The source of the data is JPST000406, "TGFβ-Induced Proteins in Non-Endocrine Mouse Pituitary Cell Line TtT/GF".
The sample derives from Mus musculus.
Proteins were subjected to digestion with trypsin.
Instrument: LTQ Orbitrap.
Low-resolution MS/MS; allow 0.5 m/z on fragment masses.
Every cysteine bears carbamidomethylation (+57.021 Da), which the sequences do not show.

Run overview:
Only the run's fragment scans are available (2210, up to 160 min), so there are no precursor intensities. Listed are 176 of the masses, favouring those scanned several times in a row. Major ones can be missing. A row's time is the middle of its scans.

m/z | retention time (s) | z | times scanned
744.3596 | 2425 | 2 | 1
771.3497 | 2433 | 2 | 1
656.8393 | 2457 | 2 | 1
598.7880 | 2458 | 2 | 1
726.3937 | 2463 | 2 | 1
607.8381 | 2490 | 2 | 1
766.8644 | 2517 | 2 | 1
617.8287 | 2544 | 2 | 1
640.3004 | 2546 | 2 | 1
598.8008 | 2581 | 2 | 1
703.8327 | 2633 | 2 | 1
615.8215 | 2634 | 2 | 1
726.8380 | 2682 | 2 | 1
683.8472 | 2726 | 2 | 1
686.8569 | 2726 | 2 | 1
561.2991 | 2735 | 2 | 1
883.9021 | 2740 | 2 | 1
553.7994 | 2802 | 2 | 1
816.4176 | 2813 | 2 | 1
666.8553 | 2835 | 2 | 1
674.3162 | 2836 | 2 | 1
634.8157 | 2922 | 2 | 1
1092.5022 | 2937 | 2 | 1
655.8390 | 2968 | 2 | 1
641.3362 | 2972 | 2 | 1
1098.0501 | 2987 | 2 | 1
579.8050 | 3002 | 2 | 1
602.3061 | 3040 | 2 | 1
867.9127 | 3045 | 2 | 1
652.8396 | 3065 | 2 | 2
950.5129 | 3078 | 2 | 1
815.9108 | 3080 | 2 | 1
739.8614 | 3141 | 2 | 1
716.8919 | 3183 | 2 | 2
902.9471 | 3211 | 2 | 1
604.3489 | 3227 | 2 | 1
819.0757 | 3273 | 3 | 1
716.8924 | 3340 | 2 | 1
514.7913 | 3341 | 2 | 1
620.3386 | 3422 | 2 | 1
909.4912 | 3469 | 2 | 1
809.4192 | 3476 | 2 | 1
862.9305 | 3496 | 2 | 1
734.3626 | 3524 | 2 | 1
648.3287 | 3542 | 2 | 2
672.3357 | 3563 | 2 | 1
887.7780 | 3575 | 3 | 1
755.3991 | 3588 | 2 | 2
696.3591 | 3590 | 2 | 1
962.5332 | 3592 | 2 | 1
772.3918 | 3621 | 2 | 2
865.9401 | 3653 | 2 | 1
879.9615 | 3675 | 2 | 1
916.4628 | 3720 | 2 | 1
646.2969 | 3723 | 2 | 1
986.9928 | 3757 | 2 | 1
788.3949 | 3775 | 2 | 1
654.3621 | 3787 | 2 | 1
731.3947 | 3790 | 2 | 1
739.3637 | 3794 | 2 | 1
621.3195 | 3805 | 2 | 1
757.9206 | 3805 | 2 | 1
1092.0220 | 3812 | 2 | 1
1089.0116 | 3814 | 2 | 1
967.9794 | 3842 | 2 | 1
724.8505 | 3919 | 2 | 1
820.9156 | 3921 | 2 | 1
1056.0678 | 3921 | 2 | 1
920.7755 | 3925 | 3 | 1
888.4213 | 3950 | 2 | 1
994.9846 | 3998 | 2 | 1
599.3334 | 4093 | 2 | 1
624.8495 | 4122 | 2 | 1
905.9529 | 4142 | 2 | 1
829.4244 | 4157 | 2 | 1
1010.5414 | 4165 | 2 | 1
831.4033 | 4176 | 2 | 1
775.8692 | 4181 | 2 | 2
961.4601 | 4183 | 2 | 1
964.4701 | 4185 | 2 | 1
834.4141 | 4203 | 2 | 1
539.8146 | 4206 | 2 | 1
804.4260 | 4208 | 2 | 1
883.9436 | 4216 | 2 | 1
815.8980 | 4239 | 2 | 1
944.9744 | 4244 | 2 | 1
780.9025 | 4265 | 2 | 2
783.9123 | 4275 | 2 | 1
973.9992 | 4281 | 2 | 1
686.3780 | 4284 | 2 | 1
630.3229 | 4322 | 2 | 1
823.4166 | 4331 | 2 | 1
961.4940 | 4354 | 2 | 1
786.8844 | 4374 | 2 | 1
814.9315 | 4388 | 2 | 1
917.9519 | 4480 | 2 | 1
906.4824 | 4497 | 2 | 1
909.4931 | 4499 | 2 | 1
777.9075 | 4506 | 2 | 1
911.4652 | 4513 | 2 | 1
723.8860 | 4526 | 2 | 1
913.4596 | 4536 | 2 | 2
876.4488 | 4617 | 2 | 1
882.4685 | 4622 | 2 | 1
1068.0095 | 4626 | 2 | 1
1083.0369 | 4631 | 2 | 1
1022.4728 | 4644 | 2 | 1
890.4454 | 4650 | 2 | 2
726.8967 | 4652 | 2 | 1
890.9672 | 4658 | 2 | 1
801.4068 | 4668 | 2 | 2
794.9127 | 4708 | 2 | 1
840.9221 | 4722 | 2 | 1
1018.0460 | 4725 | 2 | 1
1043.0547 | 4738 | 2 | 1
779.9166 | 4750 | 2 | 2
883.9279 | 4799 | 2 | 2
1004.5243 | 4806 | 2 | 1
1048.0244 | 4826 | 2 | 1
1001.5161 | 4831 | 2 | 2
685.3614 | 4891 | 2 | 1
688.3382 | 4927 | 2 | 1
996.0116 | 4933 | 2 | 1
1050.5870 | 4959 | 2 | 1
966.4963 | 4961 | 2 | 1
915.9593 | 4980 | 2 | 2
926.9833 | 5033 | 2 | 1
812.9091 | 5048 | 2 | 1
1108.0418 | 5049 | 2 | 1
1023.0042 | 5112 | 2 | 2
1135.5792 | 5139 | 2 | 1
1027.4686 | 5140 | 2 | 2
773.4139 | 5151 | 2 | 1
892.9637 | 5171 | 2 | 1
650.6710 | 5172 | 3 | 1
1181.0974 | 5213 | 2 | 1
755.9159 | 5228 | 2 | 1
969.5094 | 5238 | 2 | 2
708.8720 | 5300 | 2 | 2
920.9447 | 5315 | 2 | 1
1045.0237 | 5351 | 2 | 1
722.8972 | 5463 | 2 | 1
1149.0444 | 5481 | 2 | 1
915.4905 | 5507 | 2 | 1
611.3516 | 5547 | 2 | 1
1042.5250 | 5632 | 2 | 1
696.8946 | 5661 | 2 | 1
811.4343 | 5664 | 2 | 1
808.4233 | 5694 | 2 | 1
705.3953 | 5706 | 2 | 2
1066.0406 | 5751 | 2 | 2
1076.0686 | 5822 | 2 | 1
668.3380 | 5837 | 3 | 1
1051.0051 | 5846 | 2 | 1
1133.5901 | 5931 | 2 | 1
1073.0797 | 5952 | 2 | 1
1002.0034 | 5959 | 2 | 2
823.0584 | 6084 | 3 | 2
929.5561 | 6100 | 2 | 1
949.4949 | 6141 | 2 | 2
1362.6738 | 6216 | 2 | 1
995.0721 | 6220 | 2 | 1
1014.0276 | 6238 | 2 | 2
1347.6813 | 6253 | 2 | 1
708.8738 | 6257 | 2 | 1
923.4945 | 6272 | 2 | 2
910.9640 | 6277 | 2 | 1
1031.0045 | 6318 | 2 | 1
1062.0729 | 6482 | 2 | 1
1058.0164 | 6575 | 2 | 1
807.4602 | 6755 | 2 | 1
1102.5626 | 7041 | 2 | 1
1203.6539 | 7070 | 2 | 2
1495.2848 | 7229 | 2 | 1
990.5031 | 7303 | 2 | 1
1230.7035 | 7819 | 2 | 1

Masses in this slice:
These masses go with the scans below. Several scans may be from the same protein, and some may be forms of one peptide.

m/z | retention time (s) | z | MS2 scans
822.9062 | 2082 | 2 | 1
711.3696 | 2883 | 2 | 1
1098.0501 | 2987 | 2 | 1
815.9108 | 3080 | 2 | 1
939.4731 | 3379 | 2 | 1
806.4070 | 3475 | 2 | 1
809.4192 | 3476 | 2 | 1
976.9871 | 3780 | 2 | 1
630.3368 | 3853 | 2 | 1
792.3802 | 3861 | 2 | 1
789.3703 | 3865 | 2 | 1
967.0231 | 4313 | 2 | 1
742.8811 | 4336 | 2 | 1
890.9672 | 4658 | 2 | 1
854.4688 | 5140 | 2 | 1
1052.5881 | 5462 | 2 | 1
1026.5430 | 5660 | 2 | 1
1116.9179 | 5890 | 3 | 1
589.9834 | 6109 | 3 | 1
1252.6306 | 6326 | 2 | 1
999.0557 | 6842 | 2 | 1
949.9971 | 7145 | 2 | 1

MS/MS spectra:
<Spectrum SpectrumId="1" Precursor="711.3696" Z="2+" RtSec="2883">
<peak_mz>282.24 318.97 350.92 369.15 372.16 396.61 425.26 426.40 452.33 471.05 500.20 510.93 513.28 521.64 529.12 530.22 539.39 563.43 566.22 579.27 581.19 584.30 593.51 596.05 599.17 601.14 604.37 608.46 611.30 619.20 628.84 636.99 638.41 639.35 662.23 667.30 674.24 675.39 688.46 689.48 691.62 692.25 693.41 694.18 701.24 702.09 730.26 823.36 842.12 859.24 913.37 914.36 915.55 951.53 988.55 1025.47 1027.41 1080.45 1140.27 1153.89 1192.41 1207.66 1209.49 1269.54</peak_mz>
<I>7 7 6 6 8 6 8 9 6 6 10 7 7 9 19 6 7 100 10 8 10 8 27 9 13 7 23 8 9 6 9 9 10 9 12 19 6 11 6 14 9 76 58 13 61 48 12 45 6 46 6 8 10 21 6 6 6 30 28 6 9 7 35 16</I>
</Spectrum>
Best hit: VIEEQMEPALEK[Label:13C(6)]
Est. probability: 0.99
Assigned peaks: 563.43 (y5+); 692.25 (y6+); 859.24 (b7+); 823.36 (y7+); 1209.49 (y10+); 1080.45 (y9+); 1140.27 (b10+); 951.53 (y8+); 1269.54 (b11+); 599.17 (b5+); 730.26 (b6+); 675.39 (y6-NH3+); 581.19 (b5-H2O+); 1192.41 (y10-NH3+); 282.24 (y2+); 1027.41 (b9+); 471.05 (b4+); 674.24 (y6-H2O+)

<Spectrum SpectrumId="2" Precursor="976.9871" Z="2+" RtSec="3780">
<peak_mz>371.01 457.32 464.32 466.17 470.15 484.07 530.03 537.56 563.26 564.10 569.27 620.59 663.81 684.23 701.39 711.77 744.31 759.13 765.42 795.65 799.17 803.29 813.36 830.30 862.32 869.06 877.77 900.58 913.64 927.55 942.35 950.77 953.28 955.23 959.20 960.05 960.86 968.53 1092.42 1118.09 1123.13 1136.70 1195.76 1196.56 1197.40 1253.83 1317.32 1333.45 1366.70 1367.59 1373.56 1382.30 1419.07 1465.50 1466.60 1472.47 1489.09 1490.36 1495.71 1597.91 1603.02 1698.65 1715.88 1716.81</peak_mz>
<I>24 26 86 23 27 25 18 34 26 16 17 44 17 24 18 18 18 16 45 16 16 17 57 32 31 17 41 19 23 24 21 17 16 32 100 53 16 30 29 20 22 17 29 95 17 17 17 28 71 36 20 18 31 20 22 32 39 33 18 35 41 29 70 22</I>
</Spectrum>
Best hit: VVSAMVNCNDDQGVLLGR[Label:13C(6)]
Est. probability: 0.99
Assigned peaks: 464.32 (y4+); 1366.70 (y12+); 1715.88 (b16+); 620.59 (y6+); 1603.02 (b15+); 1367.59 (y12+ M+1); 1092.42 (y10+); 1333.45 (b12+); 470.15 (b5-H2O+); 563.26 (y5+); 684.23 (y12++ or b7-NH3+); 927.55 (y17++); 1716.81 (b16+ M+1); 1373.56 (b13-NH3+); 701.39 (b7+); 569.27 (b6-H2O+); 799.17 (y14++)

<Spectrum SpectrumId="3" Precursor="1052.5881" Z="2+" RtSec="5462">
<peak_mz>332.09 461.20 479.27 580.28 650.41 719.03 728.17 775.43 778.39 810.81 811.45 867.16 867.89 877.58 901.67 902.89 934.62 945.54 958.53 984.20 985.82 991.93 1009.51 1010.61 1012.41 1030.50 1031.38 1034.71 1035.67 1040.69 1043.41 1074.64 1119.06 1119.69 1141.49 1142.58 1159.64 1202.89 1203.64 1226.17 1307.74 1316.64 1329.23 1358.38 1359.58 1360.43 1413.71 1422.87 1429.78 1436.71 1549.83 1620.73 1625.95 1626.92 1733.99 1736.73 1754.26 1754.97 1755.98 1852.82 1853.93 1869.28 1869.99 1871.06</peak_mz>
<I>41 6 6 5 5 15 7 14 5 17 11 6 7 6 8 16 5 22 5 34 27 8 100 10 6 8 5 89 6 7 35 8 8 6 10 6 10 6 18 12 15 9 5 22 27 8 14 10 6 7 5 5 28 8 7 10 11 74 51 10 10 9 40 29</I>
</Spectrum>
Best hit: HPDEPVLLEEPVVLALAEK[Label:13C(6)]
Est. probability: 0.99
Assigned peaks: 1754.97 (y16+); 1755.98 (y16+ M+1); 332.09 (b3-H2O+); 1869.99 (y17+); 1043.41 (parent-H2O++); 984.20 (y18++); 1871.06 (y17+ M+1); 1625.95 (y15+); 945.54 (y9+); 1203.64 (y11+); 1141.49 (b10-H2O+); 1159.64 (b10+); 1316.64 (y12+); 1074.64 (y10+); 1030.50 (b9+); 1626.92 (y15+ M+1); 1733.99 (b16-H2O+); 1436.71 (b13-H2O+); 1429.78 (y13+); 1012.41 (b9-H2O+); 479.27 (b4+); 1142.58 (b10-H2O+ M+1); 461.20 (b4-H2O+); 650.41 (y6+); 1620.73 (b15-H2O+); 1031.38 (b9+ M+1); 580.28 (b10++); 1549.83 (b14-H2O+)

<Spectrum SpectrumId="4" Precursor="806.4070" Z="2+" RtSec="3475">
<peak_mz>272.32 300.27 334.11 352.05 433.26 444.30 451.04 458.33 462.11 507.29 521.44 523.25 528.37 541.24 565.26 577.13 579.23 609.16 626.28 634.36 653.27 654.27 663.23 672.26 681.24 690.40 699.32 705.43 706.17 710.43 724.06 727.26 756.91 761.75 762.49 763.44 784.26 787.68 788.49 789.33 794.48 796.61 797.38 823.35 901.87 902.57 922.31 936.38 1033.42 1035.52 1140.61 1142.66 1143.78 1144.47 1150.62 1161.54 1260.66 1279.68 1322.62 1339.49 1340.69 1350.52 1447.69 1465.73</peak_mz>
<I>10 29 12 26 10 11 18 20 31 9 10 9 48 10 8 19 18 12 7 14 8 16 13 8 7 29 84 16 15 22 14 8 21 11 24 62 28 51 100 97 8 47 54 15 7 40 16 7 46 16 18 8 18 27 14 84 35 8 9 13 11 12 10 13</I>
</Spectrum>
Best hit: VDHVQMIVLDEADK
Est. probability: 0.99
Assigned peaks: 789.33 (y7+); 1161.54 (y10+); 699.32 (y12++); 797.38 (parent-H2O++); 1033.42 (y9+); 902.57 (y8+); 1260.66 (y11+); 462.11 (y4+); 690.40 (y6+); 1144.47 (y10-NH3+); 352.05 (b3+); 710.43 (b6+); 756.91 (y13++); 577.13 (y5+); 579.23 (b5+); 451.04 (b4+); 922.31 (b8+); 1035.52 (b9+); 823.35 (b7+); 1150.62 (b10+); 1465.73 (b13+); 1350.52 (b12+); 334.11 (b3-H2O+); 433.26 (b4-H2O+); 1447.69 (b13-H2O+); 1322.62 (a12+); 1279.68 (b11+); 672.26 (y6-H2O+)

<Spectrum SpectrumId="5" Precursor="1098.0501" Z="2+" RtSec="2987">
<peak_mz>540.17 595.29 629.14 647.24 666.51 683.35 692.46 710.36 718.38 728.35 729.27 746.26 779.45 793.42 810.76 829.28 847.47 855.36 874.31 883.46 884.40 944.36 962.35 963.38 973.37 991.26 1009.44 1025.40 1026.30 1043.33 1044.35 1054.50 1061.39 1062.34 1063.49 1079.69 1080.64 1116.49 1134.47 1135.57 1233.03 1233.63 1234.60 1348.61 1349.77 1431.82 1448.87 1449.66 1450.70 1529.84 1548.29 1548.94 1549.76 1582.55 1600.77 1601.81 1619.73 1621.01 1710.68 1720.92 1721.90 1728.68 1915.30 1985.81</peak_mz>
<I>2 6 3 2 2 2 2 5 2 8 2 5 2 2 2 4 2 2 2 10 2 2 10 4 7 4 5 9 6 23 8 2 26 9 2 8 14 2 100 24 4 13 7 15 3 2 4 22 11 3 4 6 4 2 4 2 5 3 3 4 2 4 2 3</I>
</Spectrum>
Best hit: SGASTATAVTDVPSGNLAGAGEAGK[Label:13C(6)]
Est. probability: 0.99
Assigned peaks: 1134.47 (y13+); 1061.39 (b12+); 1135.57 (y13+ M+1); 1043.33 (b12-H2O+); 1449.66 (y16+); 1348.61 (y15+); 1233.63 (y14+); 1450.70 (y16+ M+1); 962.35 (b11+); 1062.34 (b12+ M+1); 728.35 (b9-H2O+); 1044.35 (b12-H2O+ M+1); 1234.60 (y14+ M+1); 595.29 (y7+); 746.26 (b9+); 1619.73 (y18+); 829.28 (b10-H2O+); 1728.68 (b20+); 1720.92 (y19+); 963.38 (b11+ M+1); 1600.77 (b18+); 1529.84 (b17+); 1349.77 (y15+ M+1); 1710.68 (b20-H2O+); 1985.81 (b23+); 629.14 (b8-H2O+); 944.36 (b11-H2O+); 1721.90 (y19+ M+1); 1116.49 (y13-H2O+); 779.45 (y9+); 1054.50 (y24++); 647.24 (b8+)

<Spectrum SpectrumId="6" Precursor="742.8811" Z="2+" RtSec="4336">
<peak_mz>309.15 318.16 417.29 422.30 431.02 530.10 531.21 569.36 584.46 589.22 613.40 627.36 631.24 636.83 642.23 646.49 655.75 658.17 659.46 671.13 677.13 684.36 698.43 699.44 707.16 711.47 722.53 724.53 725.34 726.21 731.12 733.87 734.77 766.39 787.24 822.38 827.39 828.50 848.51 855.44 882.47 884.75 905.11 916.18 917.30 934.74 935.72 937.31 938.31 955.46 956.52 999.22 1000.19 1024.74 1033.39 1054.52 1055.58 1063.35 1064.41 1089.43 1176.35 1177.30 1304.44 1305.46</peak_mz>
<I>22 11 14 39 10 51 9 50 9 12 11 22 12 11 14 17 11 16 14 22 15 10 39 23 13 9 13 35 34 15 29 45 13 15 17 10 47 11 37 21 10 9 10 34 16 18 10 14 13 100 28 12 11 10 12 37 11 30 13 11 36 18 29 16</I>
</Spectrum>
Best hit: AMDLVQEEFLQR[Label:13C(6)]
Est. probability: 0.99
Assigned peaks: 955.46 (y7+); 530.10 (b5+); 569.36 (y4+); 827.39 (y6+); 733.87 (parent-H2O++); 422.30 (y3+); 698.43 (y5+); 1054.52 (y8+); 1176.35 (b10+); 916.18 (b8+); 1063.35 (b9+); 1304.44 (b11+); 956.52 (y7+ M+1); 699.44 (y5+ M+1); 309.15 (y2+); 1177.30 (b10+ M+1); 787.24 (b7+); 1305.46 (b11+ M+1); 917.30 (b8+ M+1); 658.17 (b6+); 1064.41 (b9+ M+1); 828.50 (y6+ M+1); 1055.58 (y8+ M+1); 318.16 (b3+); 431.02 (b4+); 584.46 (y9++); 531.21 (b5+ M+1)

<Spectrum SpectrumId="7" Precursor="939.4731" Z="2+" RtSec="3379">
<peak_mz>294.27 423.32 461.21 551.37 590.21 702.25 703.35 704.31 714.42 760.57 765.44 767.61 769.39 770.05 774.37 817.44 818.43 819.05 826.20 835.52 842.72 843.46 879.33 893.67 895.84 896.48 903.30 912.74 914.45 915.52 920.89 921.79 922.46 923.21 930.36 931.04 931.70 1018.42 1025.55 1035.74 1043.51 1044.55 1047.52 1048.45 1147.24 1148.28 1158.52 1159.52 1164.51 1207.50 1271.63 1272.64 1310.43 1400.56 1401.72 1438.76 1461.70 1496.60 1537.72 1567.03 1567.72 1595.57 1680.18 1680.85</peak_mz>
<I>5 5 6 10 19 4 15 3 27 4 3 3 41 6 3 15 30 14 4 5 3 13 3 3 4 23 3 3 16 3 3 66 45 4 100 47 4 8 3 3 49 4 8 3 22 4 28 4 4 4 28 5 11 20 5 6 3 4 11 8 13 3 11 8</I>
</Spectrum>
Best hit: QLVHELDEAEYQEIR[Label:13C(6)]
Est. probability: 0.99
Assigned peaks: 930.36 (parent-H2O++); 1043.51 (y8+); 769.39 (y12++); 818.43 (b7-NH3+); 1158.52 (y9+); 1271.63 (y10+); 714.42 (y5+); 896.48 (y7-H2O+); 1400.56 (y11+); 590.21 (b5-NH3+); 914.45 (y7+); 703.35 (b6-NH3+); 817.44 (b7-H2O+); 819.05 (y13++); 1567.72 (b13-NH3+); 843.46 (y6+); 1537.72 (y12+); 551.37 (y4+); 1018.42 (b9-NH3+); 1680.85 (b14-NH3+); 461.21 (b4-NH3+); 1438.76 (b12-NH3+); 835.52 (b7+); 294.27 (y2+); 1401.72 (y11+ M+1); 423.32 (y3+); 1272.64 (y10+ M+1); 1164.51 (b10+); 1044.55 (y8+ M+1); 1159.52 (y9+ M+1); 702.25 (b6-H2O+); 915.52 (y7+ M+1); 1025.55 (y8-H2O+); 704.31 (b6-NH3+ M+1)

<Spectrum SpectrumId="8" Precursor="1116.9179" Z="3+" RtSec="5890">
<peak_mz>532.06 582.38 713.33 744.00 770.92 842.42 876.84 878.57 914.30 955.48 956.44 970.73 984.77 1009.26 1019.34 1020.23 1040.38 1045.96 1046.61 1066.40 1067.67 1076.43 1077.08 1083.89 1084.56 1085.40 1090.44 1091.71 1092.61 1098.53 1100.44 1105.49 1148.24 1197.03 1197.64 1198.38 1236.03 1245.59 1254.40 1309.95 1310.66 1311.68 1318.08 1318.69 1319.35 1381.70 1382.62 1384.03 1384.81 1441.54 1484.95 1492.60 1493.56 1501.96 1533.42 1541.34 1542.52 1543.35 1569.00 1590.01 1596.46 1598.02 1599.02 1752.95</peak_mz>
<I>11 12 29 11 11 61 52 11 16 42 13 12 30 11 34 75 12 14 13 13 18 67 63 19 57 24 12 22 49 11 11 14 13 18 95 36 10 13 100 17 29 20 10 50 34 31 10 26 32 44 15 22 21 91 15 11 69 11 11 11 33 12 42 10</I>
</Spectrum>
Best hit: IVK[Label:13C(6)]PNGEK[Label:13C(6)]PDEFESGISQALLELEMNSDLK[Label:13C(6)]
Est. probability: 0.99
Assigned peaks: 1254.40 (b23++); 1197.64 (y10+); 1501.96 (y27++); 1020.23 (b19++); 1542.52 (b28++); 1076.43 (b20++); 842.42 (y7+); 1084.56 (y9+); 876.84 (b16++); 1318.69 (b24++); 1441.54 (b26++); 1599.02 (b29++); 955.48 (y8+); 1381.70 (y12+); 984.77 (b18++); 1310.66 (y11+); 713.33 (y6+); 1085.40 (y9+ M+1); 1311.68 (y11+ M+1); 1067.67 (b20-H2O++); 1533.42 (b28-H2O++); 1484.95 (b27++); 1066.40 (b29+++ or y9-H2O+); 956.44 (y8+ M+1); 582.38 (y5+); 1569.00 (y28++); 878.57 (b8+); 1590.01 (b29-H2O++); 1236.03 (y22++); 1752.95 (b16+); 1382.62 (y12+ M+1)

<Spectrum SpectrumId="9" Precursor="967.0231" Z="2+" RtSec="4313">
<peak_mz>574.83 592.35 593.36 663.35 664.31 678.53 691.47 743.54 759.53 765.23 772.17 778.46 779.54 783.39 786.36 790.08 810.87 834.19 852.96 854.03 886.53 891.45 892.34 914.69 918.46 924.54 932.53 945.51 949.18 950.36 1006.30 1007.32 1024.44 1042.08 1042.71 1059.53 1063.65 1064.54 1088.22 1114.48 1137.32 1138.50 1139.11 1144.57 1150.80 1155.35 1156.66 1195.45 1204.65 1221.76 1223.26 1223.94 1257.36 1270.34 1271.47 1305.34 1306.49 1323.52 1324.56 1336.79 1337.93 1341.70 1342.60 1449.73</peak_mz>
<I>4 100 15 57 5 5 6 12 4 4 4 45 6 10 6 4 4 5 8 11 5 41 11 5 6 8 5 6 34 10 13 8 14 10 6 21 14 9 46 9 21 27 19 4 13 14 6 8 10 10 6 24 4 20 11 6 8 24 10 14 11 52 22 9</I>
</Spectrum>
Best hit: SSPVIIDASTAIDAPSNLR[Label:13C(6)]
Est. probability: 0.99
Assigned peaks: 592.35 (y5+); 663.35 (y6+); 1341.70 (b14+); 778.46 (y7+); 891.45 (y8+); 1342.60 (b14+ M+1); 593.36 (y5+ M+1); 1063.65 (y10+); 1336.79 (y13+); 1024.44 (b11-H2O+); 1150.80 (y11+); 1337.93 (y13+ M+1); 892.34 (y8+ M+1); 783.39 (b8+); 1221.76 (y12+); 1204.65 (y12-NH3+); 1064.54 (y10+ M+1); 1449.73 (y14+); 945.51 (y9-NH3+); 779.54 (y7+ M+1); 1042.71 (b11+); 664.31 (y6+ M+1)

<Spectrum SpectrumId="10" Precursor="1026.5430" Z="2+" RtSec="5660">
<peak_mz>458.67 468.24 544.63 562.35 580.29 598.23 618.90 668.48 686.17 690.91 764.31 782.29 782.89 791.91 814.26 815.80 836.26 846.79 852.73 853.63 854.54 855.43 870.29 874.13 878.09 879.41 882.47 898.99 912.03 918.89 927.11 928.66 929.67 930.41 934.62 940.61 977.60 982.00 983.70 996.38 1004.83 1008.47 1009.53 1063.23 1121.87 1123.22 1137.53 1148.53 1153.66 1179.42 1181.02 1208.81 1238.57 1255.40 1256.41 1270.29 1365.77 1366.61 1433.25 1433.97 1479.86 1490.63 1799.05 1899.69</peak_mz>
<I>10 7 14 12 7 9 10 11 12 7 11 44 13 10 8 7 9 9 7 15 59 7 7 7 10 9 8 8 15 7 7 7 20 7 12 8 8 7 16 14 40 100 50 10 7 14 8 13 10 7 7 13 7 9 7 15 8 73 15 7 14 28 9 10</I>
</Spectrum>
Best hit: SLEGADLPNLLFYGPPGTGK[Label:13C(6)]
Est. probability: 0.90
Assigned peaks: 1366.61 (y13+); 782.29 (y8+); 1490.63 (b14+); 1479.86 (y14+); 562.35 (y6+); 686.17 (b7+); 764.31 (y8-H2O+); 1899.69 (b19+); 879.41 (b9-H2O+); 1137.53 (y11-H2O+)

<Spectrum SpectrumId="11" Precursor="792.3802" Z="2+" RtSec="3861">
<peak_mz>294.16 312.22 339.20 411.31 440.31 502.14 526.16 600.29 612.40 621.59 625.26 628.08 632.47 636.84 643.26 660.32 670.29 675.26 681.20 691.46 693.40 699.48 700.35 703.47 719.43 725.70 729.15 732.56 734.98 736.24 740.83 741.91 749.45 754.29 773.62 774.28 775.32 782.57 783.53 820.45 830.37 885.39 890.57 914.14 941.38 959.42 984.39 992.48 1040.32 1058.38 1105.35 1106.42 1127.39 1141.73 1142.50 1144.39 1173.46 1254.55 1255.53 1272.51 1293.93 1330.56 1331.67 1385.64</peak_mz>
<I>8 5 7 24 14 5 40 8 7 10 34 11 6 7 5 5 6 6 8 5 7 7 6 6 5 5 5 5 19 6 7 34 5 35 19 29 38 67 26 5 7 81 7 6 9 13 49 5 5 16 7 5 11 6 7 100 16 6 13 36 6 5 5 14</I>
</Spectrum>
Best hit: TPLQCVMEVDTER[Label:13C(6)]
Est. probability: 0.99
Assigned peaks: 1144.39 (y9+); 885.39 (y7+); 984.39 (y8+); 526.16 (y4+); 1272.51 (y10+); 754.29 (y6+); 625.26 (y5+); 741.91 (y12++); 411.31 (y3+); 1173.46 (b10+); 1058.38 (b9+); 1385.64 (y11+); 440.31 (b4+); 1255.53 (y10-NH3+); 959.42 (b8+); 1127.39 (y9-NH3+); 941.38 (b8-H2O+); 681.20 (b6-H2O+); 600.29 (b5+); 294.16 (b3-H2O+); 636.84 (y10++); 693.40 (y11++); 830.37 (b7+); 736.24 (y6-H2O+); 1254.55 (y10-H2O+); 312.22 (b3+)

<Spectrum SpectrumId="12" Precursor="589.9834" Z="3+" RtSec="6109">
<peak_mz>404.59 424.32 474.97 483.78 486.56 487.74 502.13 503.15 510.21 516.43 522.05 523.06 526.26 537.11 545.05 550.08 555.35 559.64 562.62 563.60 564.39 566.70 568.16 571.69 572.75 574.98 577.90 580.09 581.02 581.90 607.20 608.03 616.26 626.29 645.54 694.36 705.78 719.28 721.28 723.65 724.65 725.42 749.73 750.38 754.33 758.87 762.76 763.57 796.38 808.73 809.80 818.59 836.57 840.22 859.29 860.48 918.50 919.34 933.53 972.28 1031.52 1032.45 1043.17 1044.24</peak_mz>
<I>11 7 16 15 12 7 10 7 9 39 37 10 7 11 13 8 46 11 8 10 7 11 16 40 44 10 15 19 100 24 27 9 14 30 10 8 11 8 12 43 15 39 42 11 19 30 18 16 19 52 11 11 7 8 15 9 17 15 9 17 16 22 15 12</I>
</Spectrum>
Best hit: LEEMINELAVAMTAVK[Label:13C(6)]
Est. probability: 0.99
Assigned peaks: 808.73 (b15++); 555.35 (y5+); 723.65 (b13++); 749.73 (b14-H2O++); 571.69 (b10++); 725.42 (y7+); 522.05 (b9++); 626.29 (y6+); 758.87 (b14++); 607.20 (b11++); 796.38 (y8+); 972.28 (b8+); 859.29 (b7+); 616.26 (b5+); 860.48 (b7+ M+1); 424.32 (y4+)

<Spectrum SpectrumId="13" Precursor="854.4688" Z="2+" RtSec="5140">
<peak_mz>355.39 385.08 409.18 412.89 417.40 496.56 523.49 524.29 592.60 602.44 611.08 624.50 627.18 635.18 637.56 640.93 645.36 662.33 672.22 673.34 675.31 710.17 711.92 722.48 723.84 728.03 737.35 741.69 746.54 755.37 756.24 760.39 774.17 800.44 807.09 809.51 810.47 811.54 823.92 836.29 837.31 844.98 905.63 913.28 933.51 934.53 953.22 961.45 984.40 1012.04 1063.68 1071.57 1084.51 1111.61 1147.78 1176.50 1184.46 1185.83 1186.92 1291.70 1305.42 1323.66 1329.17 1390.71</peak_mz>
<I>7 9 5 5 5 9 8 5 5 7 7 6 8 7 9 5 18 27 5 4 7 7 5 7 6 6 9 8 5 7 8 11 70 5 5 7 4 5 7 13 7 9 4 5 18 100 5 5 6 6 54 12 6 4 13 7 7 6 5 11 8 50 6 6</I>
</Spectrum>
Best hit: AVFVDLEPTVIDEVR[Label:13C(6)]
Est. probability: 0.99
Assigned peaks: 934.53 (y8+); 1063.68 (y9+); 645.36 (b6+); 1071.57 (b10+); 1291.70 (y11+); 760.39 (y13-H2O++); 637.56 (y11-H2O++ or y5+); 1390.71 (y12+); 524.29 (y4+); 409.18 (y3+); 417.40 (b4+)

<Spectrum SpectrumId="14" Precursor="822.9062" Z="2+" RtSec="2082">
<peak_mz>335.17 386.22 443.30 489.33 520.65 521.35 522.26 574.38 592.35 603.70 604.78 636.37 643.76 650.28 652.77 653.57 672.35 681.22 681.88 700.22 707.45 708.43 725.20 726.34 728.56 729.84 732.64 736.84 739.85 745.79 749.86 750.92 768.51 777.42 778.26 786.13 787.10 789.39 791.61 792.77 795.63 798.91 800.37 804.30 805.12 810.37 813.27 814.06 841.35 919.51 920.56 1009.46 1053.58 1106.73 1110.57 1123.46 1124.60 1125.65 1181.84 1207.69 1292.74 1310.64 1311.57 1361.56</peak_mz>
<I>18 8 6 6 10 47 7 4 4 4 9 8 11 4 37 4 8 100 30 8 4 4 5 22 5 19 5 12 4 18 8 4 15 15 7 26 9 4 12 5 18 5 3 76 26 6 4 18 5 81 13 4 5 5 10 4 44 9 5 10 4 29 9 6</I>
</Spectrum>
Best hit: GPEGPPGK[Label:13C(6)]PGEDGEPGR[Label:13C(6)]
Est. probability: 0.99
Assigned peaks: 681.22 (y14++); 919.51 (y9+); 521.35 (y5+); 1124.60 (b12+); 652.77 (y13++); 1310.64 (b14+); 726.34 (b8+); 814.06 (parent-H2O++); 335.17 (y3+); 920.56 (y9+ M+1); 1110.57 (y11+); 1207.69 (y12+); 1125.65 (b12+ M+1); 1311.57 (b14+ M+1); 636.37 (y6+); 672.35 (y14-H2O++); 522.26 (y5+ M+1); 1053.58 (y10+); 1292.74 (b14-H2O+); 574.38 (b7-H2O+); 708.43 (b8-H2O+); 592.35 (b7+); 1009.46 (b11+)

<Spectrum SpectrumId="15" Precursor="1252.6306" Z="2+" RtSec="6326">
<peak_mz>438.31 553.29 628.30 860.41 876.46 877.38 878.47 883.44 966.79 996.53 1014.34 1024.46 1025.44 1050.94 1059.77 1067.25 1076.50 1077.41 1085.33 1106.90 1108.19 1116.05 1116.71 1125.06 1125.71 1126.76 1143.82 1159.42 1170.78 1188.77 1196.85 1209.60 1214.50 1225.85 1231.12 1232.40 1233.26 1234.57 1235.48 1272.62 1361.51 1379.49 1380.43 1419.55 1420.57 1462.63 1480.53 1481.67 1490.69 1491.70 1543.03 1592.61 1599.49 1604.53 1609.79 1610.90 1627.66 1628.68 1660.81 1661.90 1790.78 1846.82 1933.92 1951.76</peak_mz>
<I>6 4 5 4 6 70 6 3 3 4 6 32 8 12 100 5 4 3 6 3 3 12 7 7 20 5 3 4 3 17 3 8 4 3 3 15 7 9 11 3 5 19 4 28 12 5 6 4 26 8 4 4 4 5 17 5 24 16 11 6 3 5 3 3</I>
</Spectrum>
Best hit: AMALPSSGEGLAFFTFPNIDSPTK[Label:13C(6)]
Est. probability: 0.99
Assigned peaks: 1059.77 (y20++); 877.38 (y8+); 1024.46 (y9+); 1419.55 (y12+); 1490.69 (y13+); 1627.66 (b16+); 1125.71 (y10+); 1379.49 (b14+); 1609.79 (b16-H2O+); 1628.68 (b16+ M+1); 1232.40 (b13+); 1420.57 (y12+ M+1); 1116.05 (y21++); 1050.94 (y20-H2O++ or y20-NH3++); 1660.81 (y15+); 1025.44 (y9+ M+1); 1491.70 (y13+ M+1); 1233.26 (b13+ M+1); 1085.33 (b12+); 438.31 (y4+); 1480.53 (b15+); 878.47 (y8+ M+1); 1661.90 (y15+ M+1); 1014.34 (b11+); 1361.51 (b14-H2O+); 1610.90 (b16-H2O+ M+1); 1126.76 (y10+ M+1); 1462.63 (b15-H2O+); 1846.82 (y17+); 996.53 (b11-H2O+); 1380.43 (b14+ M+1); 1481.67 (b15+ M+1); 860.41 (y8-NH3+); 1214.50 (b13-H2O+); 883.44 (b10-H2O+); 1951.76 (b19+); 1272.62 (y11+)

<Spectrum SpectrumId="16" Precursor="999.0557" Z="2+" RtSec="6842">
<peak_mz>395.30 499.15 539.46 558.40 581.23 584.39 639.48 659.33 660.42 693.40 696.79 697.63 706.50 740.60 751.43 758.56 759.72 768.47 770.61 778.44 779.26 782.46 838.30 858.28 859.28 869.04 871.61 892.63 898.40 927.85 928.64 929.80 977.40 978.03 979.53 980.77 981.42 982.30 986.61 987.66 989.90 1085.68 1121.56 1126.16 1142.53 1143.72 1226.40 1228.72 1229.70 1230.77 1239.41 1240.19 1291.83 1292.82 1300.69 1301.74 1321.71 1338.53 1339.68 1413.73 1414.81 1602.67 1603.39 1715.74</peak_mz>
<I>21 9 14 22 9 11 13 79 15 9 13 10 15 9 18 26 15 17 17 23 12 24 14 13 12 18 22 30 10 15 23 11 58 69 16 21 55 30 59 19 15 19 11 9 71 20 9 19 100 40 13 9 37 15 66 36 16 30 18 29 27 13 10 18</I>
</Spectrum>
Best hit: VQENLLASGVDLVTYITR[Label:13C(6)]
Est. probability: 0.99
Assigned peaks: 1229.70 (y11+); 659.33 (y5+); 1142.53 (y10+); 1300.69 (y12+); 986.61 (y8+); 1230.77 (y11+ M+1); 1301.74 (y12+ M+1); 1338.53 (b13+); 1413.73 (y13+); 1414.81 (y13+ M+1); 758.56 (y6+); 871.61 (y7+); 558.40 (y4+); 395.30 (y3+); 1143.72 (y10+ M+1); 987.66 (y8+ M+1); 1085.68 (y9+); 751.43 (b7-NH3+); 1339.68 (b13+ M+1); 768.47 (b7+); 1321.71 (b13-NH3+); 759.72 (y6+ M+1); 660.42 (y5+ M+1); 989.90 (parent-H2O++); 838.30 (b8-NH3+); 1602.67 (b15+); 584.39 (b5+); 740.60 (y6-H2O+ or a7+)

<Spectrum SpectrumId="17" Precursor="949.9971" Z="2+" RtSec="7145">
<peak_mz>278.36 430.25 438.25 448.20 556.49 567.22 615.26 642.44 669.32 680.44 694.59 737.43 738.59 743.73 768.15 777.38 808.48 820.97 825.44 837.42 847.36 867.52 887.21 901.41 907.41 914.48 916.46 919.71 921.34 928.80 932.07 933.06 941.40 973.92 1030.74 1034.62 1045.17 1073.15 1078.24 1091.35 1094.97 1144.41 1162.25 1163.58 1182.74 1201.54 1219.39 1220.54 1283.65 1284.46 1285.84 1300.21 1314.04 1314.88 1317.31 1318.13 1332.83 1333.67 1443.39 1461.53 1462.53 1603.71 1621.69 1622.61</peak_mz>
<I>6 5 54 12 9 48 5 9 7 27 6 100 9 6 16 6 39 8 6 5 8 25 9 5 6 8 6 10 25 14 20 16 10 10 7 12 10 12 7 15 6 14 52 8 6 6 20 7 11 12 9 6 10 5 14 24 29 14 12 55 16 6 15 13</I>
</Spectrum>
Best hit: ETCLITFLLAGIECPR[Label:13C(6)]
Est. probability: 0.99
Assigned peaks: 737.43 (y6+); 1461.53 (b13+); 438.25 (y3+); 1162.25 (b10+); 567.22 (y4+); 808.48 (y7+); 1332.83 (b12+); 680.44 (y5+); 921.34 (y8+); 1219.39 (b11+); 1462.53 (b13+ M+1); 1621.69 (b14+); 1091.35 (b9+); 1144.41 (b10-H2O+); 1333.67 (b12+ M+1); 1622.61 (b14+ M+1); 1034.62 (y9+); 738.59 (y6+ M+1); 1163.58 (y10-H2O+); 847.36 (b7-H2O+); 1220.54 (b11+ M+1); 278.36 (y2+); 1201.54 (b11-H2O+); 1603.71 (b14-H2O+); 837.42 (a7+)

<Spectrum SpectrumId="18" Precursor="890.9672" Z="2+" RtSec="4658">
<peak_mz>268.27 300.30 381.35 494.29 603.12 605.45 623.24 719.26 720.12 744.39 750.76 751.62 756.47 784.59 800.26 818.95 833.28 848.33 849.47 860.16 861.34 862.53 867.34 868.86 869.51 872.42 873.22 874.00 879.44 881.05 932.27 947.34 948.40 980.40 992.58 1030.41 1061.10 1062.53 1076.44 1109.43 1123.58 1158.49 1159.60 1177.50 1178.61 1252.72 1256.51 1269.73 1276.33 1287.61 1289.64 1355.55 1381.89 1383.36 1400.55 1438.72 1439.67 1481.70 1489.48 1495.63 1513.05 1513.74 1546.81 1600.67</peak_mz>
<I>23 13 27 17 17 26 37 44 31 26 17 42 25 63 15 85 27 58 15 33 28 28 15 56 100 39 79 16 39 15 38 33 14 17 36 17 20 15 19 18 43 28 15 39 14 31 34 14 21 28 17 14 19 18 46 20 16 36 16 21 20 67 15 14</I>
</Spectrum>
Best hit: LNATEEMLQQELLSR[Label:13C(6)]
Est. probability: 0.99
Assigned peaks: 1513.74 (b13+); 1400.55 (b12+); 1123.58 (y9+); 879.44 (y7+); 623.24 (y5+); 992.58 (y8+); 1252.72 (y10+); 1158.49 (b10+); 1287.61 (b11+); 381.35 (y3+); 268.27 (y2+); 1495.63 (b13-H2O+); 494.29 (y4+); 1030.41 (b9+); 1159.60 (b10+ M+1); 1600.67 (b14+)

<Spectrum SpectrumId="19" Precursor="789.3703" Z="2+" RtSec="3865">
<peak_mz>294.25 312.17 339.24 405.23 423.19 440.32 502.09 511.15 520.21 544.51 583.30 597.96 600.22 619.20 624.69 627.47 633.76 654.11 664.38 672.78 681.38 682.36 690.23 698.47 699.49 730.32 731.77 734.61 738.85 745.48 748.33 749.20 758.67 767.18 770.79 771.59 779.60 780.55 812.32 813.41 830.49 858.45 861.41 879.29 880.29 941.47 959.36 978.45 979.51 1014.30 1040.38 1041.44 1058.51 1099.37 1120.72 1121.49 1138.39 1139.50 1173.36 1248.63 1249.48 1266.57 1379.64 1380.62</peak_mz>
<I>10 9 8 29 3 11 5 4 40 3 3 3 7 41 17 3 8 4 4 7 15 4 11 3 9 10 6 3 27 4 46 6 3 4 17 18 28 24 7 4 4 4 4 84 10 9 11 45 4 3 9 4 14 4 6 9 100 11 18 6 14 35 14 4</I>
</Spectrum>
Against scan 11, this peptide measures about 6.02 Da lighter. The peaks in common include that scan's b3+, b5+, b7+, b8+ and b9+. Moved by the same mass: that scan's y3+ to 405.23, y4+ to 520.21, y5+ to 619.20, y6+ to 748.33, y7+ to 879.29.
Best hit: TPLQCVMEVDTER
Est. probability: 0.99
Assigned peaks: 1138.39 (y9+); 879.29 (y7+); 748.33 (y6+); 978.45 (y8+); 619.20 (y5+); 520.21 (y4+); 1266.57 (y10+); 405.23 (y3+); 738.85 (y12++); 681.38 (b6-H2O+ or y11-H2O++); 1058.51 (b9+); 1249.48 (y10-NH3+); 1379.64 (y11+); 440.32 (b4+ or y7++); 959.36 (b8+); 1139.50 (y9+ M+1); 690.23 (y11++); 880.29 (y7+ M+1); 294.25 (b3-H2O+); 730.32 (y6-H2O+); 1121.49 (y9-NH3+); 312.17 (b3+); 1040.38 (b9-H2O+); 941.47 (b8-H2O+); 633.76 (y10++); 600.22 (b5+); 812.32 (b7-H2O+); 1248.63 (y10-H2O+); 749.20 (y6+ M+1); 830.49 (b7+); 979.51 (y8+ M+1); 1380.62 (y11+ M+1); 861.41 (y7-H2O+); 423.19 (b4-NH3+); 583.30 (b5-NH3+)

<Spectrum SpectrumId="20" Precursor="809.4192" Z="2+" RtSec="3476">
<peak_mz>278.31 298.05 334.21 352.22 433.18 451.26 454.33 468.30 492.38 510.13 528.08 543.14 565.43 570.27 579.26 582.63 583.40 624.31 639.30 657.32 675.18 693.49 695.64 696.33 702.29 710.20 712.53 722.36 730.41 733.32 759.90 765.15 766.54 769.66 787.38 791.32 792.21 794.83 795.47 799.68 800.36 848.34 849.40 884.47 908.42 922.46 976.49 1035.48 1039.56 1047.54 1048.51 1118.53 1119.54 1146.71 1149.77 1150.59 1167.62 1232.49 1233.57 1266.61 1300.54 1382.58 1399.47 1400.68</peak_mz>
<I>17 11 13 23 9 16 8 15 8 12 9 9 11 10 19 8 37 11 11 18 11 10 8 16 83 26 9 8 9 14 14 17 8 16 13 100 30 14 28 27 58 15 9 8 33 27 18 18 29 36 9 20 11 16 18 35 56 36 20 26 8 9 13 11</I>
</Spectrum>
Relative to scan 4, the neutral mass is about 6.02 Da heavier. The peaks in common include that scan's b3+, b4+, b5+, b6+, b8+, b9+ and b10+. Moved by the same mass: that scan's y4+ to 468.30, y5+ to 583.40, y6+ to 696.33, y7+ to 795.47, y8+ to 908.42.
Best hit: VDHVQMIVLDEADK[Label:13C(6)]
Est. probability: 0.99
Assigned peaks: 702.29 (y12++); 800.36 (parent-H2O++); 1167.62 (y10+); 583.40 (y5+); 1150.59 (b10+); 908.42 (y8+); 1039.56 (y9+); 795.47 (y7+); 922.46 (b8+); 1266.61 (y11+); 710.20 (b6+); 352.22 (b3+); 579.26 (b5+); 1035.48 (b9+); 451.26 (b4+); 696.33 (y6+); 468.30 (y4+); 759.90 (y13++); 334.21 (b3-H2O+); 693.49 (b6-NH3+ or y12-H2O++); 433.18 (b4-H2O+)

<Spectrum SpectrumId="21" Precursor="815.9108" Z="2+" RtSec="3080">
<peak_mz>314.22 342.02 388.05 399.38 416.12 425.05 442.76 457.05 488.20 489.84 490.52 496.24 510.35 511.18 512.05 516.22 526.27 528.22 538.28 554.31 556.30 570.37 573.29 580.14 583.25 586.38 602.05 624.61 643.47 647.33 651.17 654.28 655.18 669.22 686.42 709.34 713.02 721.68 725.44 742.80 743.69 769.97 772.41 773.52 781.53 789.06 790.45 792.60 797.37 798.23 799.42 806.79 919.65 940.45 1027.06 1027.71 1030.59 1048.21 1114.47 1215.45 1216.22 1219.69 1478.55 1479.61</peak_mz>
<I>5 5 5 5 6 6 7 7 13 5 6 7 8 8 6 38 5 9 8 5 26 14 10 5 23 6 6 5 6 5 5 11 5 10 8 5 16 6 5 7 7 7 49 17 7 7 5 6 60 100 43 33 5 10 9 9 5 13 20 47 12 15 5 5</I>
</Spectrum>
Best hit: TSQVTSSDLESTLEK[Label:13C(6)]
Est. probability: 0.99
Assigned peaks: 1215.45 (y11+); 806.79 (parent-H2O++); 583.25 (y5+); 1114.47 (y10+); 713.02 (y13-H2O++); 1048.21 (b10+); 940.45 (y8+); 1027.71 (y9+); 496.24 (y4+); 586.38 (b6-H2O+); 416.12 (b4+); 1479.61 (b14+ M+1); 1478.55 (b14+); 1030.59 (b10-H2O+); 388.05 (a4+)

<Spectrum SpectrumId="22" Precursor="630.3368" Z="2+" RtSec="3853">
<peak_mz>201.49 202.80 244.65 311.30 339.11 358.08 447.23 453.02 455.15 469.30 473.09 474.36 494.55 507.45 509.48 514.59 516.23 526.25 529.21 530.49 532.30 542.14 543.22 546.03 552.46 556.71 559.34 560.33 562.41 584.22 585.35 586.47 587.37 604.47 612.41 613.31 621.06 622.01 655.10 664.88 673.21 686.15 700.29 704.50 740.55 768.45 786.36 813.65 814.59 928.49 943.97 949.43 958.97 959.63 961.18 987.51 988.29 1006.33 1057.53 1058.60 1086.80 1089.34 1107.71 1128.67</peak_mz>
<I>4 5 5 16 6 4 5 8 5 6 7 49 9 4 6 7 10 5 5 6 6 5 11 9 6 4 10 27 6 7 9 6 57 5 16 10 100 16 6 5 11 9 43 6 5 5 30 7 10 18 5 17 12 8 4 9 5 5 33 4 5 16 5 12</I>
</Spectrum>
Best hit: MAEDLILYGTK[Label:13C(6)]
Est. probability: 0.99
Assigned peaks: 621.06 (parent-H2O++); 587.37 (y5+); 474.36 (y4+); 700.29 (y6+); 1057.53 (y9+); 786.36 (b7+); 560.33 (b5+); 928.49 (y8+); 949.43 (b8+); 311.30 (y3+); 1089.34 (b10-H2O+); 1128.67 (y10+); 673.21 (b6+); 813.65 (y7+); 532.30 (a5+); 1006.33 (b9+); 447.23 (b4+); 542.14 (b5-H2O+); 768.45 (b7-H2O+); 1058.60 (y9+ M+1)

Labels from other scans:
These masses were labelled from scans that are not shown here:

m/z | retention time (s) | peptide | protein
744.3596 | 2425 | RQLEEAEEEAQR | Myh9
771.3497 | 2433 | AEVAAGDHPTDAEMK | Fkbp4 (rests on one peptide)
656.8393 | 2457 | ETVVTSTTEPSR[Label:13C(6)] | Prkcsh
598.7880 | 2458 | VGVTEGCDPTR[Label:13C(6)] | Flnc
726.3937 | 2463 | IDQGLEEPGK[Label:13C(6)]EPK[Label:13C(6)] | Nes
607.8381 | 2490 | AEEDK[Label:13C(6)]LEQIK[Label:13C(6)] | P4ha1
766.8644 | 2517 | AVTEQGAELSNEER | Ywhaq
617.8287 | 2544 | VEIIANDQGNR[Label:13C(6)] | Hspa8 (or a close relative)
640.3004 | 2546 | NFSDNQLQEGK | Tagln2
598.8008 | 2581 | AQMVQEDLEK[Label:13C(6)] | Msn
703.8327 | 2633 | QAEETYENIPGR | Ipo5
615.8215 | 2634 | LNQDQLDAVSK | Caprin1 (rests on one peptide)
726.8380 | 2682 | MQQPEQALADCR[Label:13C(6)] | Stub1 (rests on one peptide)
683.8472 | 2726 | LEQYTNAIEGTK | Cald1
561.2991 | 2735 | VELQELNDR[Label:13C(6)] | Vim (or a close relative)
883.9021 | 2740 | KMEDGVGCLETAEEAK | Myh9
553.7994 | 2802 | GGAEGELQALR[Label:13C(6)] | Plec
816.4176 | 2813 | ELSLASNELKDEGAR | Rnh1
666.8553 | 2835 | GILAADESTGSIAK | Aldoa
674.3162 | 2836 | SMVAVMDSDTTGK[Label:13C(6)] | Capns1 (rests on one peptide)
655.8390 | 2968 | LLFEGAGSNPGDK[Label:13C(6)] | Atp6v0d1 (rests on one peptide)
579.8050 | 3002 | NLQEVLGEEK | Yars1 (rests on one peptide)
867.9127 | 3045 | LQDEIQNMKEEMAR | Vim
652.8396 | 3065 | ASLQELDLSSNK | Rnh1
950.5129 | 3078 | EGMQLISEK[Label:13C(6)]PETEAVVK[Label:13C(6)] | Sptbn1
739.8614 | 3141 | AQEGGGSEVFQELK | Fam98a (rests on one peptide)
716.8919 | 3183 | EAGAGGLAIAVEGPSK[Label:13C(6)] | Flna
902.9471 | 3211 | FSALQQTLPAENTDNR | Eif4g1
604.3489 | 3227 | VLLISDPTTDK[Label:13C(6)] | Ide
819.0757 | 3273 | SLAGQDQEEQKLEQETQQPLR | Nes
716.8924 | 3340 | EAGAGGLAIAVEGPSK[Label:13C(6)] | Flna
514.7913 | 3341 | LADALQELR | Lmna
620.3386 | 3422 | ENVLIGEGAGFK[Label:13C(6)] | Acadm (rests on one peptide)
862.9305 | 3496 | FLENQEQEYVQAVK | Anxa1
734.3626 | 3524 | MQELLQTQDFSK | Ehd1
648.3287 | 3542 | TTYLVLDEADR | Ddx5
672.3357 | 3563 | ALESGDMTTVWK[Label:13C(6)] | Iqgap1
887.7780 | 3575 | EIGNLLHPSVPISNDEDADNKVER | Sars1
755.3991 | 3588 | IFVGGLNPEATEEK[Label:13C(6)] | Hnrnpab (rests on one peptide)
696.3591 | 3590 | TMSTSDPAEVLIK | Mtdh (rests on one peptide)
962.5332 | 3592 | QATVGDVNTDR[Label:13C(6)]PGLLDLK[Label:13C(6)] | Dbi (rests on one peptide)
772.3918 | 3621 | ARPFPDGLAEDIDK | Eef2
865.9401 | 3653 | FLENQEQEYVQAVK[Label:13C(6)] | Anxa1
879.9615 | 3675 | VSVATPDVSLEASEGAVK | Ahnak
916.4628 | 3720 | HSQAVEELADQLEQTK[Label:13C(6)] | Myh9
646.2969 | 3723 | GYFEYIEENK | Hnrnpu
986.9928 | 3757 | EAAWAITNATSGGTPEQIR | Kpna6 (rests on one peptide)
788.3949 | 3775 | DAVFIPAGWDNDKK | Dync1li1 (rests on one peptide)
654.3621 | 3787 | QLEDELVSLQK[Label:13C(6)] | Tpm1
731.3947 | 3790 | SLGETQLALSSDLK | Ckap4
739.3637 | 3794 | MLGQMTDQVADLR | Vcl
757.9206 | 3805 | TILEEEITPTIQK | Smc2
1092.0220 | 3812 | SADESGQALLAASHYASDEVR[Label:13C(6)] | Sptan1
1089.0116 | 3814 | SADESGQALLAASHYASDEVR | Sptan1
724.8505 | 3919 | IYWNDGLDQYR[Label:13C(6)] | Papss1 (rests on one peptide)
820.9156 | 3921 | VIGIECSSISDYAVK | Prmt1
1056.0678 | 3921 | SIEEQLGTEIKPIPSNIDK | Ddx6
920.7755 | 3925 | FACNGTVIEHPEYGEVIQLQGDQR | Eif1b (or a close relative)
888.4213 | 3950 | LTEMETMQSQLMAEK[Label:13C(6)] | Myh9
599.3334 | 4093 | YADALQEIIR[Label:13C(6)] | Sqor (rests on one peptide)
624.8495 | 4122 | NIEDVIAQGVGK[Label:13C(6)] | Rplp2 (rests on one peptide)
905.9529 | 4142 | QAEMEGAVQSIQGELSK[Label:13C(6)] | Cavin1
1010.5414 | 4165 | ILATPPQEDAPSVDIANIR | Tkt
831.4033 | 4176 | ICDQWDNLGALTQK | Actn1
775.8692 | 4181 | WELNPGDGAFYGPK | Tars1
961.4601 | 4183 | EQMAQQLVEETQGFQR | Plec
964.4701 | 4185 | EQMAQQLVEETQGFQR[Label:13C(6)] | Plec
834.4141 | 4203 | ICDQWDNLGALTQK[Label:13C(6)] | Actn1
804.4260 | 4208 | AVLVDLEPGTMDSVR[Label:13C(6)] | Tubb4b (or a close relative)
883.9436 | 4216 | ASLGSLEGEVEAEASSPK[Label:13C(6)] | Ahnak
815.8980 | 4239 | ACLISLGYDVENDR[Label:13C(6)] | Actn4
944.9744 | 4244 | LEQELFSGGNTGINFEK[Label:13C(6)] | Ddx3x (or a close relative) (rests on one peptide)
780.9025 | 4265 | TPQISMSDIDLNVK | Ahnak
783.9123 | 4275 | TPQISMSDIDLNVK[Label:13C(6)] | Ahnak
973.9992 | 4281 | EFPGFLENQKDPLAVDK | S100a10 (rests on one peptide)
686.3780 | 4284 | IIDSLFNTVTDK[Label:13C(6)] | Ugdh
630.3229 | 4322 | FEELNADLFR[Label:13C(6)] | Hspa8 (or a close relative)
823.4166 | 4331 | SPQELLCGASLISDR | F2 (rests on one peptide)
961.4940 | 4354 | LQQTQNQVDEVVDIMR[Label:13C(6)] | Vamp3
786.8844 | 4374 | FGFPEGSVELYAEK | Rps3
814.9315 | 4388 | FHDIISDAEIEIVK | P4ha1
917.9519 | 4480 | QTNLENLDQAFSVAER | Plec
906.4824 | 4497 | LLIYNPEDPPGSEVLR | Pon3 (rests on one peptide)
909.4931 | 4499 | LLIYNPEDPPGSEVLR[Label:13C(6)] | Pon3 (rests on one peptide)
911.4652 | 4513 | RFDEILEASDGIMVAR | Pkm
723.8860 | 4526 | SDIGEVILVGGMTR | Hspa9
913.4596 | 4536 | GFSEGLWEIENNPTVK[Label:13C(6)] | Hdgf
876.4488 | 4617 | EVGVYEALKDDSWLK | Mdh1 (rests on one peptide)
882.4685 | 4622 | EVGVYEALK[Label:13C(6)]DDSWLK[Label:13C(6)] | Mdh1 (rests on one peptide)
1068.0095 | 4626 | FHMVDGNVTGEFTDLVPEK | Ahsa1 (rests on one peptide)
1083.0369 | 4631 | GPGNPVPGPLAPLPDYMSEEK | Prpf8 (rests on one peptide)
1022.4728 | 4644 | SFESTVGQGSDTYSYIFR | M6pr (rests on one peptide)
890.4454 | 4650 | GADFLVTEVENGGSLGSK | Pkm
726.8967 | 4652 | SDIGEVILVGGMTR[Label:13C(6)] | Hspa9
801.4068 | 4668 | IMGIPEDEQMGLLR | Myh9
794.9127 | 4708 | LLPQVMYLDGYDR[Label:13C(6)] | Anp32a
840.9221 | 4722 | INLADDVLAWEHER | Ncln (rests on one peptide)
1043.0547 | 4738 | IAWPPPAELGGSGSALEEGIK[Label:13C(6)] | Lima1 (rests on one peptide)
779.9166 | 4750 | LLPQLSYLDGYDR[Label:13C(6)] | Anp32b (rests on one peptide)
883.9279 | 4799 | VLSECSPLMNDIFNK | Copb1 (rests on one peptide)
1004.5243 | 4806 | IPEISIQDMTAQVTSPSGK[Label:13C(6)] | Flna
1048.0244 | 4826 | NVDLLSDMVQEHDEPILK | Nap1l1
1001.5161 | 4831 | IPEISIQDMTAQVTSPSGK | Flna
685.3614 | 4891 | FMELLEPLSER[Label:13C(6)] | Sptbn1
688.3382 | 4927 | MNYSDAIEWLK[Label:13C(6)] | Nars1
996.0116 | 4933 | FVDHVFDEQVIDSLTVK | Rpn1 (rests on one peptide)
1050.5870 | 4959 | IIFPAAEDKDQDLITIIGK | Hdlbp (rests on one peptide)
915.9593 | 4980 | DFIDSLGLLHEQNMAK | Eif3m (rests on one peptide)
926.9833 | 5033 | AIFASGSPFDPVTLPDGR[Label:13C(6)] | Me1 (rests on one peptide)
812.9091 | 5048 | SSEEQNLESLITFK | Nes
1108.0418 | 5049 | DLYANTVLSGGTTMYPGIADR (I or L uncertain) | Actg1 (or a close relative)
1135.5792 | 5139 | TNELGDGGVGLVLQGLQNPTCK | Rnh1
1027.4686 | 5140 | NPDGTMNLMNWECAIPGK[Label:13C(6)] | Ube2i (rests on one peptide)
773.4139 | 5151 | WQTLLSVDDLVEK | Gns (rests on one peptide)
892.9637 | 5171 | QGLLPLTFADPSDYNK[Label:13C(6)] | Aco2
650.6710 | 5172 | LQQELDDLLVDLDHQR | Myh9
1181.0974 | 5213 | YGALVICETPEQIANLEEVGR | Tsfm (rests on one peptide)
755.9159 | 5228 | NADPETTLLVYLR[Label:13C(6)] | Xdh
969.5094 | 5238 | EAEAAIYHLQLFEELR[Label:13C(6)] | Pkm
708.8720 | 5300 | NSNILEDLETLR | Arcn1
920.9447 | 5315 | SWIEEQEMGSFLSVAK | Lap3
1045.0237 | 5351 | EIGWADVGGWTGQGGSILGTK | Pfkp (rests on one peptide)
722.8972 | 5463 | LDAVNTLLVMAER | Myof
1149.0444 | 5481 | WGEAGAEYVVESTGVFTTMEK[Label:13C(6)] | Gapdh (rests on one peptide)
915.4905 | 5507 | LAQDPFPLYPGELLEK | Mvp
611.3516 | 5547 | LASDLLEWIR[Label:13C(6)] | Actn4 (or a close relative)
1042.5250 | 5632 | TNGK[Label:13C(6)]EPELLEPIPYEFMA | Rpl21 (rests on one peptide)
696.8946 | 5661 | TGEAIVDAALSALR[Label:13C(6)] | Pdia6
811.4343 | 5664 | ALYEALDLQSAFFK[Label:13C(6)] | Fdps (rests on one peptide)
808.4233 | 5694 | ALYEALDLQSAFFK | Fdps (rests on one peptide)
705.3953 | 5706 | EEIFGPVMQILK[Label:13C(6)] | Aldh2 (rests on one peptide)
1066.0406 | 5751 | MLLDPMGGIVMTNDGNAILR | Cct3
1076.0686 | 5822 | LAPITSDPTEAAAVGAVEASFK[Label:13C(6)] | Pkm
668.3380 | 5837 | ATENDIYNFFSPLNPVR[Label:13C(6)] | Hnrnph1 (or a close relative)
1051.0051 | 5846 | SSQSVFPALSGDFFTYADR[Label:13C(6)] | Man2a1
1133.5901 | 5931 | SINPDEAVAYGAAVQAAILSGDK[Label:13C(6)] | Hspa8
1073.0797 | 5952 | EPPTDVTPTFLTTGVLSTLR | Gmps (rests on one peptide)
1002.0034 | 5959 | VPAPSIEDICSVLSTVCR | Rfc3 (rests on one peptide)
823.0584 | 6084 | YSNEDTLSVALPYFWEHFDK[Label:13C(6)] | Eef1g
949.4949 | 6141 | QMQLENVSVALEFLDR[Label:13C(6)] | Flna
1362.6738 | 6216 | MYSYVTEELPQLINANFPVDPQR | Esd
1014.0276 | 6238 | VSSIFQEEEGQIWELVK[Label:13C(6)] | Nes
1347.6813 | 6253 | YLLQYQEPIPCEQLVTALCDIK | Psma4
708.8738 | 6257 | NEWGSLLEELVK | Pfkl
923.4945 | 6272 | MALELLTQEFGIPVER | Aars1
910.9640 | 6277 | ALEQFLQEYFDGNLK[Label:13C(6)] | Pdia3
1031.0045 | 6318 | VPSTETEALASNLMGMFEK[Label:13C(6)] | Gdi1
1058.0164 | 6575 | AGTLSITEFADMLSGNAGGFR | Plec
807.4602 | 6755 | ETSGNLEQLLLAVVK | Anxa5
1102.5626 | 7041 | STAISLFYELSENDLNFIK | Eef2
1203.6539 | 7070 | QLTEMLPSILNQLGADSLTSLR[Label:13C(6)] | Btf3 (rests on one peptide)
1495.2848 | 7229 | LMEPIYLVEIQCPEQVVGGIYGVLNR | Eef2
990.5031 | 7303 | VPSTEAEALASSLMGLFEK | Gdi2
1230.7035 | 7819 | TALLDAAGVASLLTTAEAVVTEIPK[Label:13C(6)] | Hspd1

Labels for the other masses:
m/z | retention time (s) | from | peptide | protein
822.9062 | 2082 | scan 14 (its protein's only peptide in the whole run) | GPEGPPGK[Label:13C(6)]PGEDGEPGR[Label:13C(6)] | Col5a2 (rests on one peptide)
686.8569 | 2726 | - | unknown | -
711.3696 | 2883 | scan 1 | VIEEQMEPALEK[Label:13C(6)] | Lrpprc
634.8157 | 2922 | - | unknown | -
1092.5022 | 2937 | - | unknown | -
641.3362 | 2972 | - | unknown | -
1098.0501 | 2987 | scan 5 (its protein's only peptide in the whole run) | SGASTATAVTDVPSGNLAGAGEAGK[Label:13C(6)] | Coro1b (rests on one peptide)
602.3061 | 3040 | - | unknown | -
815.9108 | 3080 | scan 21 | TSQVTSSDLESTLEK[Label:13C(6)] | Lrpprc
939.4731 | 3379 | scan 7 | QLVHELDEAEYQEIR[Label:13C(6)] | Psme1
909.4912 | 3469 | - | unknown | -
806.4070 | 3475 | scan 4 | VDHVQMIVLDEADK | Ddx6
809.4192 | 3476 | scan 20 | VDHVQMIVLDEADK[Label:13C(6)] | Ddx6
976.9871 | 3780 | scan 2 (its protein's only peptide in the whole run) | VVSAMVNCNDDQGVLLGR[Label:13C(6)] | Tgm2 (rests on one peptide)
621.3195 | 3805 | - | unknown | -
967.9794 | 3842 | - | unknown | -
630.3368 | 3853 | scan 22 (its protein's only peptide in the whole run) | MAEDLILYGTK[Label:13C(6)] | Asl (rests on one peptide)
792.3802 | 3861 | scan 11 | TPLQCVMEVDTER[Label:13C(6)] | Abcf2
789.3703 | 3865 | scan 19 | TPLQCVMEVDTER | Abcf2
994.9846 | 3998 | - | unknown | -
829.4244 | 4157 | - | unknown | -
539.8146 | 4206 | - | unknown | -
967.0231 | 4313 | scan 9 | SSPVIIDASTAIDAPSNLR[Label:13C(6)] | Fn1
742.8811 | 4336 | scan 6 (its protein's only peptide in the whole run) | AMDLVQEEFLQR[Label:13C(6)] | Myg1 (rests on one peptide)
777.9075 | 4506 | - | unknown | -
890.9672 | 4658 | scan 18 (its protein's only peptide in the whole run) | LNATEEMLQQELLSR[Label:13C(6)] | Ppfibp1 (rests on one peptide)
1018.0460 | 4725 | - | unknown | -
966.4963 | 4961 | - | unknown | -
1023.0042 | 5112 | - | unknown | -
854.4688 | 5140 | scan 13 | AVFVDLEPTVIDEVR[Label:13C(6)] | Tuba1a (or a close relative)
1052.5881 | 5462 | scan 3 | HPDEPVLLEEPVVLALAEK[Label:13C(6)] | Akr1a1
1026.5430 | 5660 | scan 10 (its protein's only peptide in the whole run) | SLEGADLPNLLFYGPPGTGK[Label:13C(6)] | Rfc4 (rests on one peptide)
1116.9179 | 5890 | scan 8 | IVK[Label:13C(6)]PNGEK[Label:13C(6)]PDEFESGISQALLELEMNSDLK[Label:13C(6)] | Rps7
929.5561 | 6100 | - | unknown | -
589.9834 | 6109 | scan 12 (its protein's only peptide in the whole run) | LEEMINELAVAMTAVK[Label:13C(6)] | Tmed2 (rests on one peptide)
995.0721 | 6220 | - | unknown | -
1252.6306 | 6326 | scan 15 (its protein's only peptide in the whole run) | AMALPSSGEGLAFFTFPNIDSPTK[Label:13C(6)] | Hmox1 (rests on one peptide)
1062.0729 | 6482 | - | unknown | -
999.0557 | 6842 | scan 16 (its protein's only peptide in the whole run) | VQENLLASGVDLVTYITR[Label:13C(6)] | Atp6v1c1 (rests on one peptide)
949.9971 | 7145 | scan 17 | ETCLITFLLAGIECPR[Label:13C(6)] | Snd1

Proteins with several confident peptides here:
- Scans 1 and 21: 2 peptides of Leucine-rich PPR motif-containing protein, mitochondrial (Lrpprc, Q6PB66). These scans cover residues 655-669 and 1223-1234 of its 1392 residues.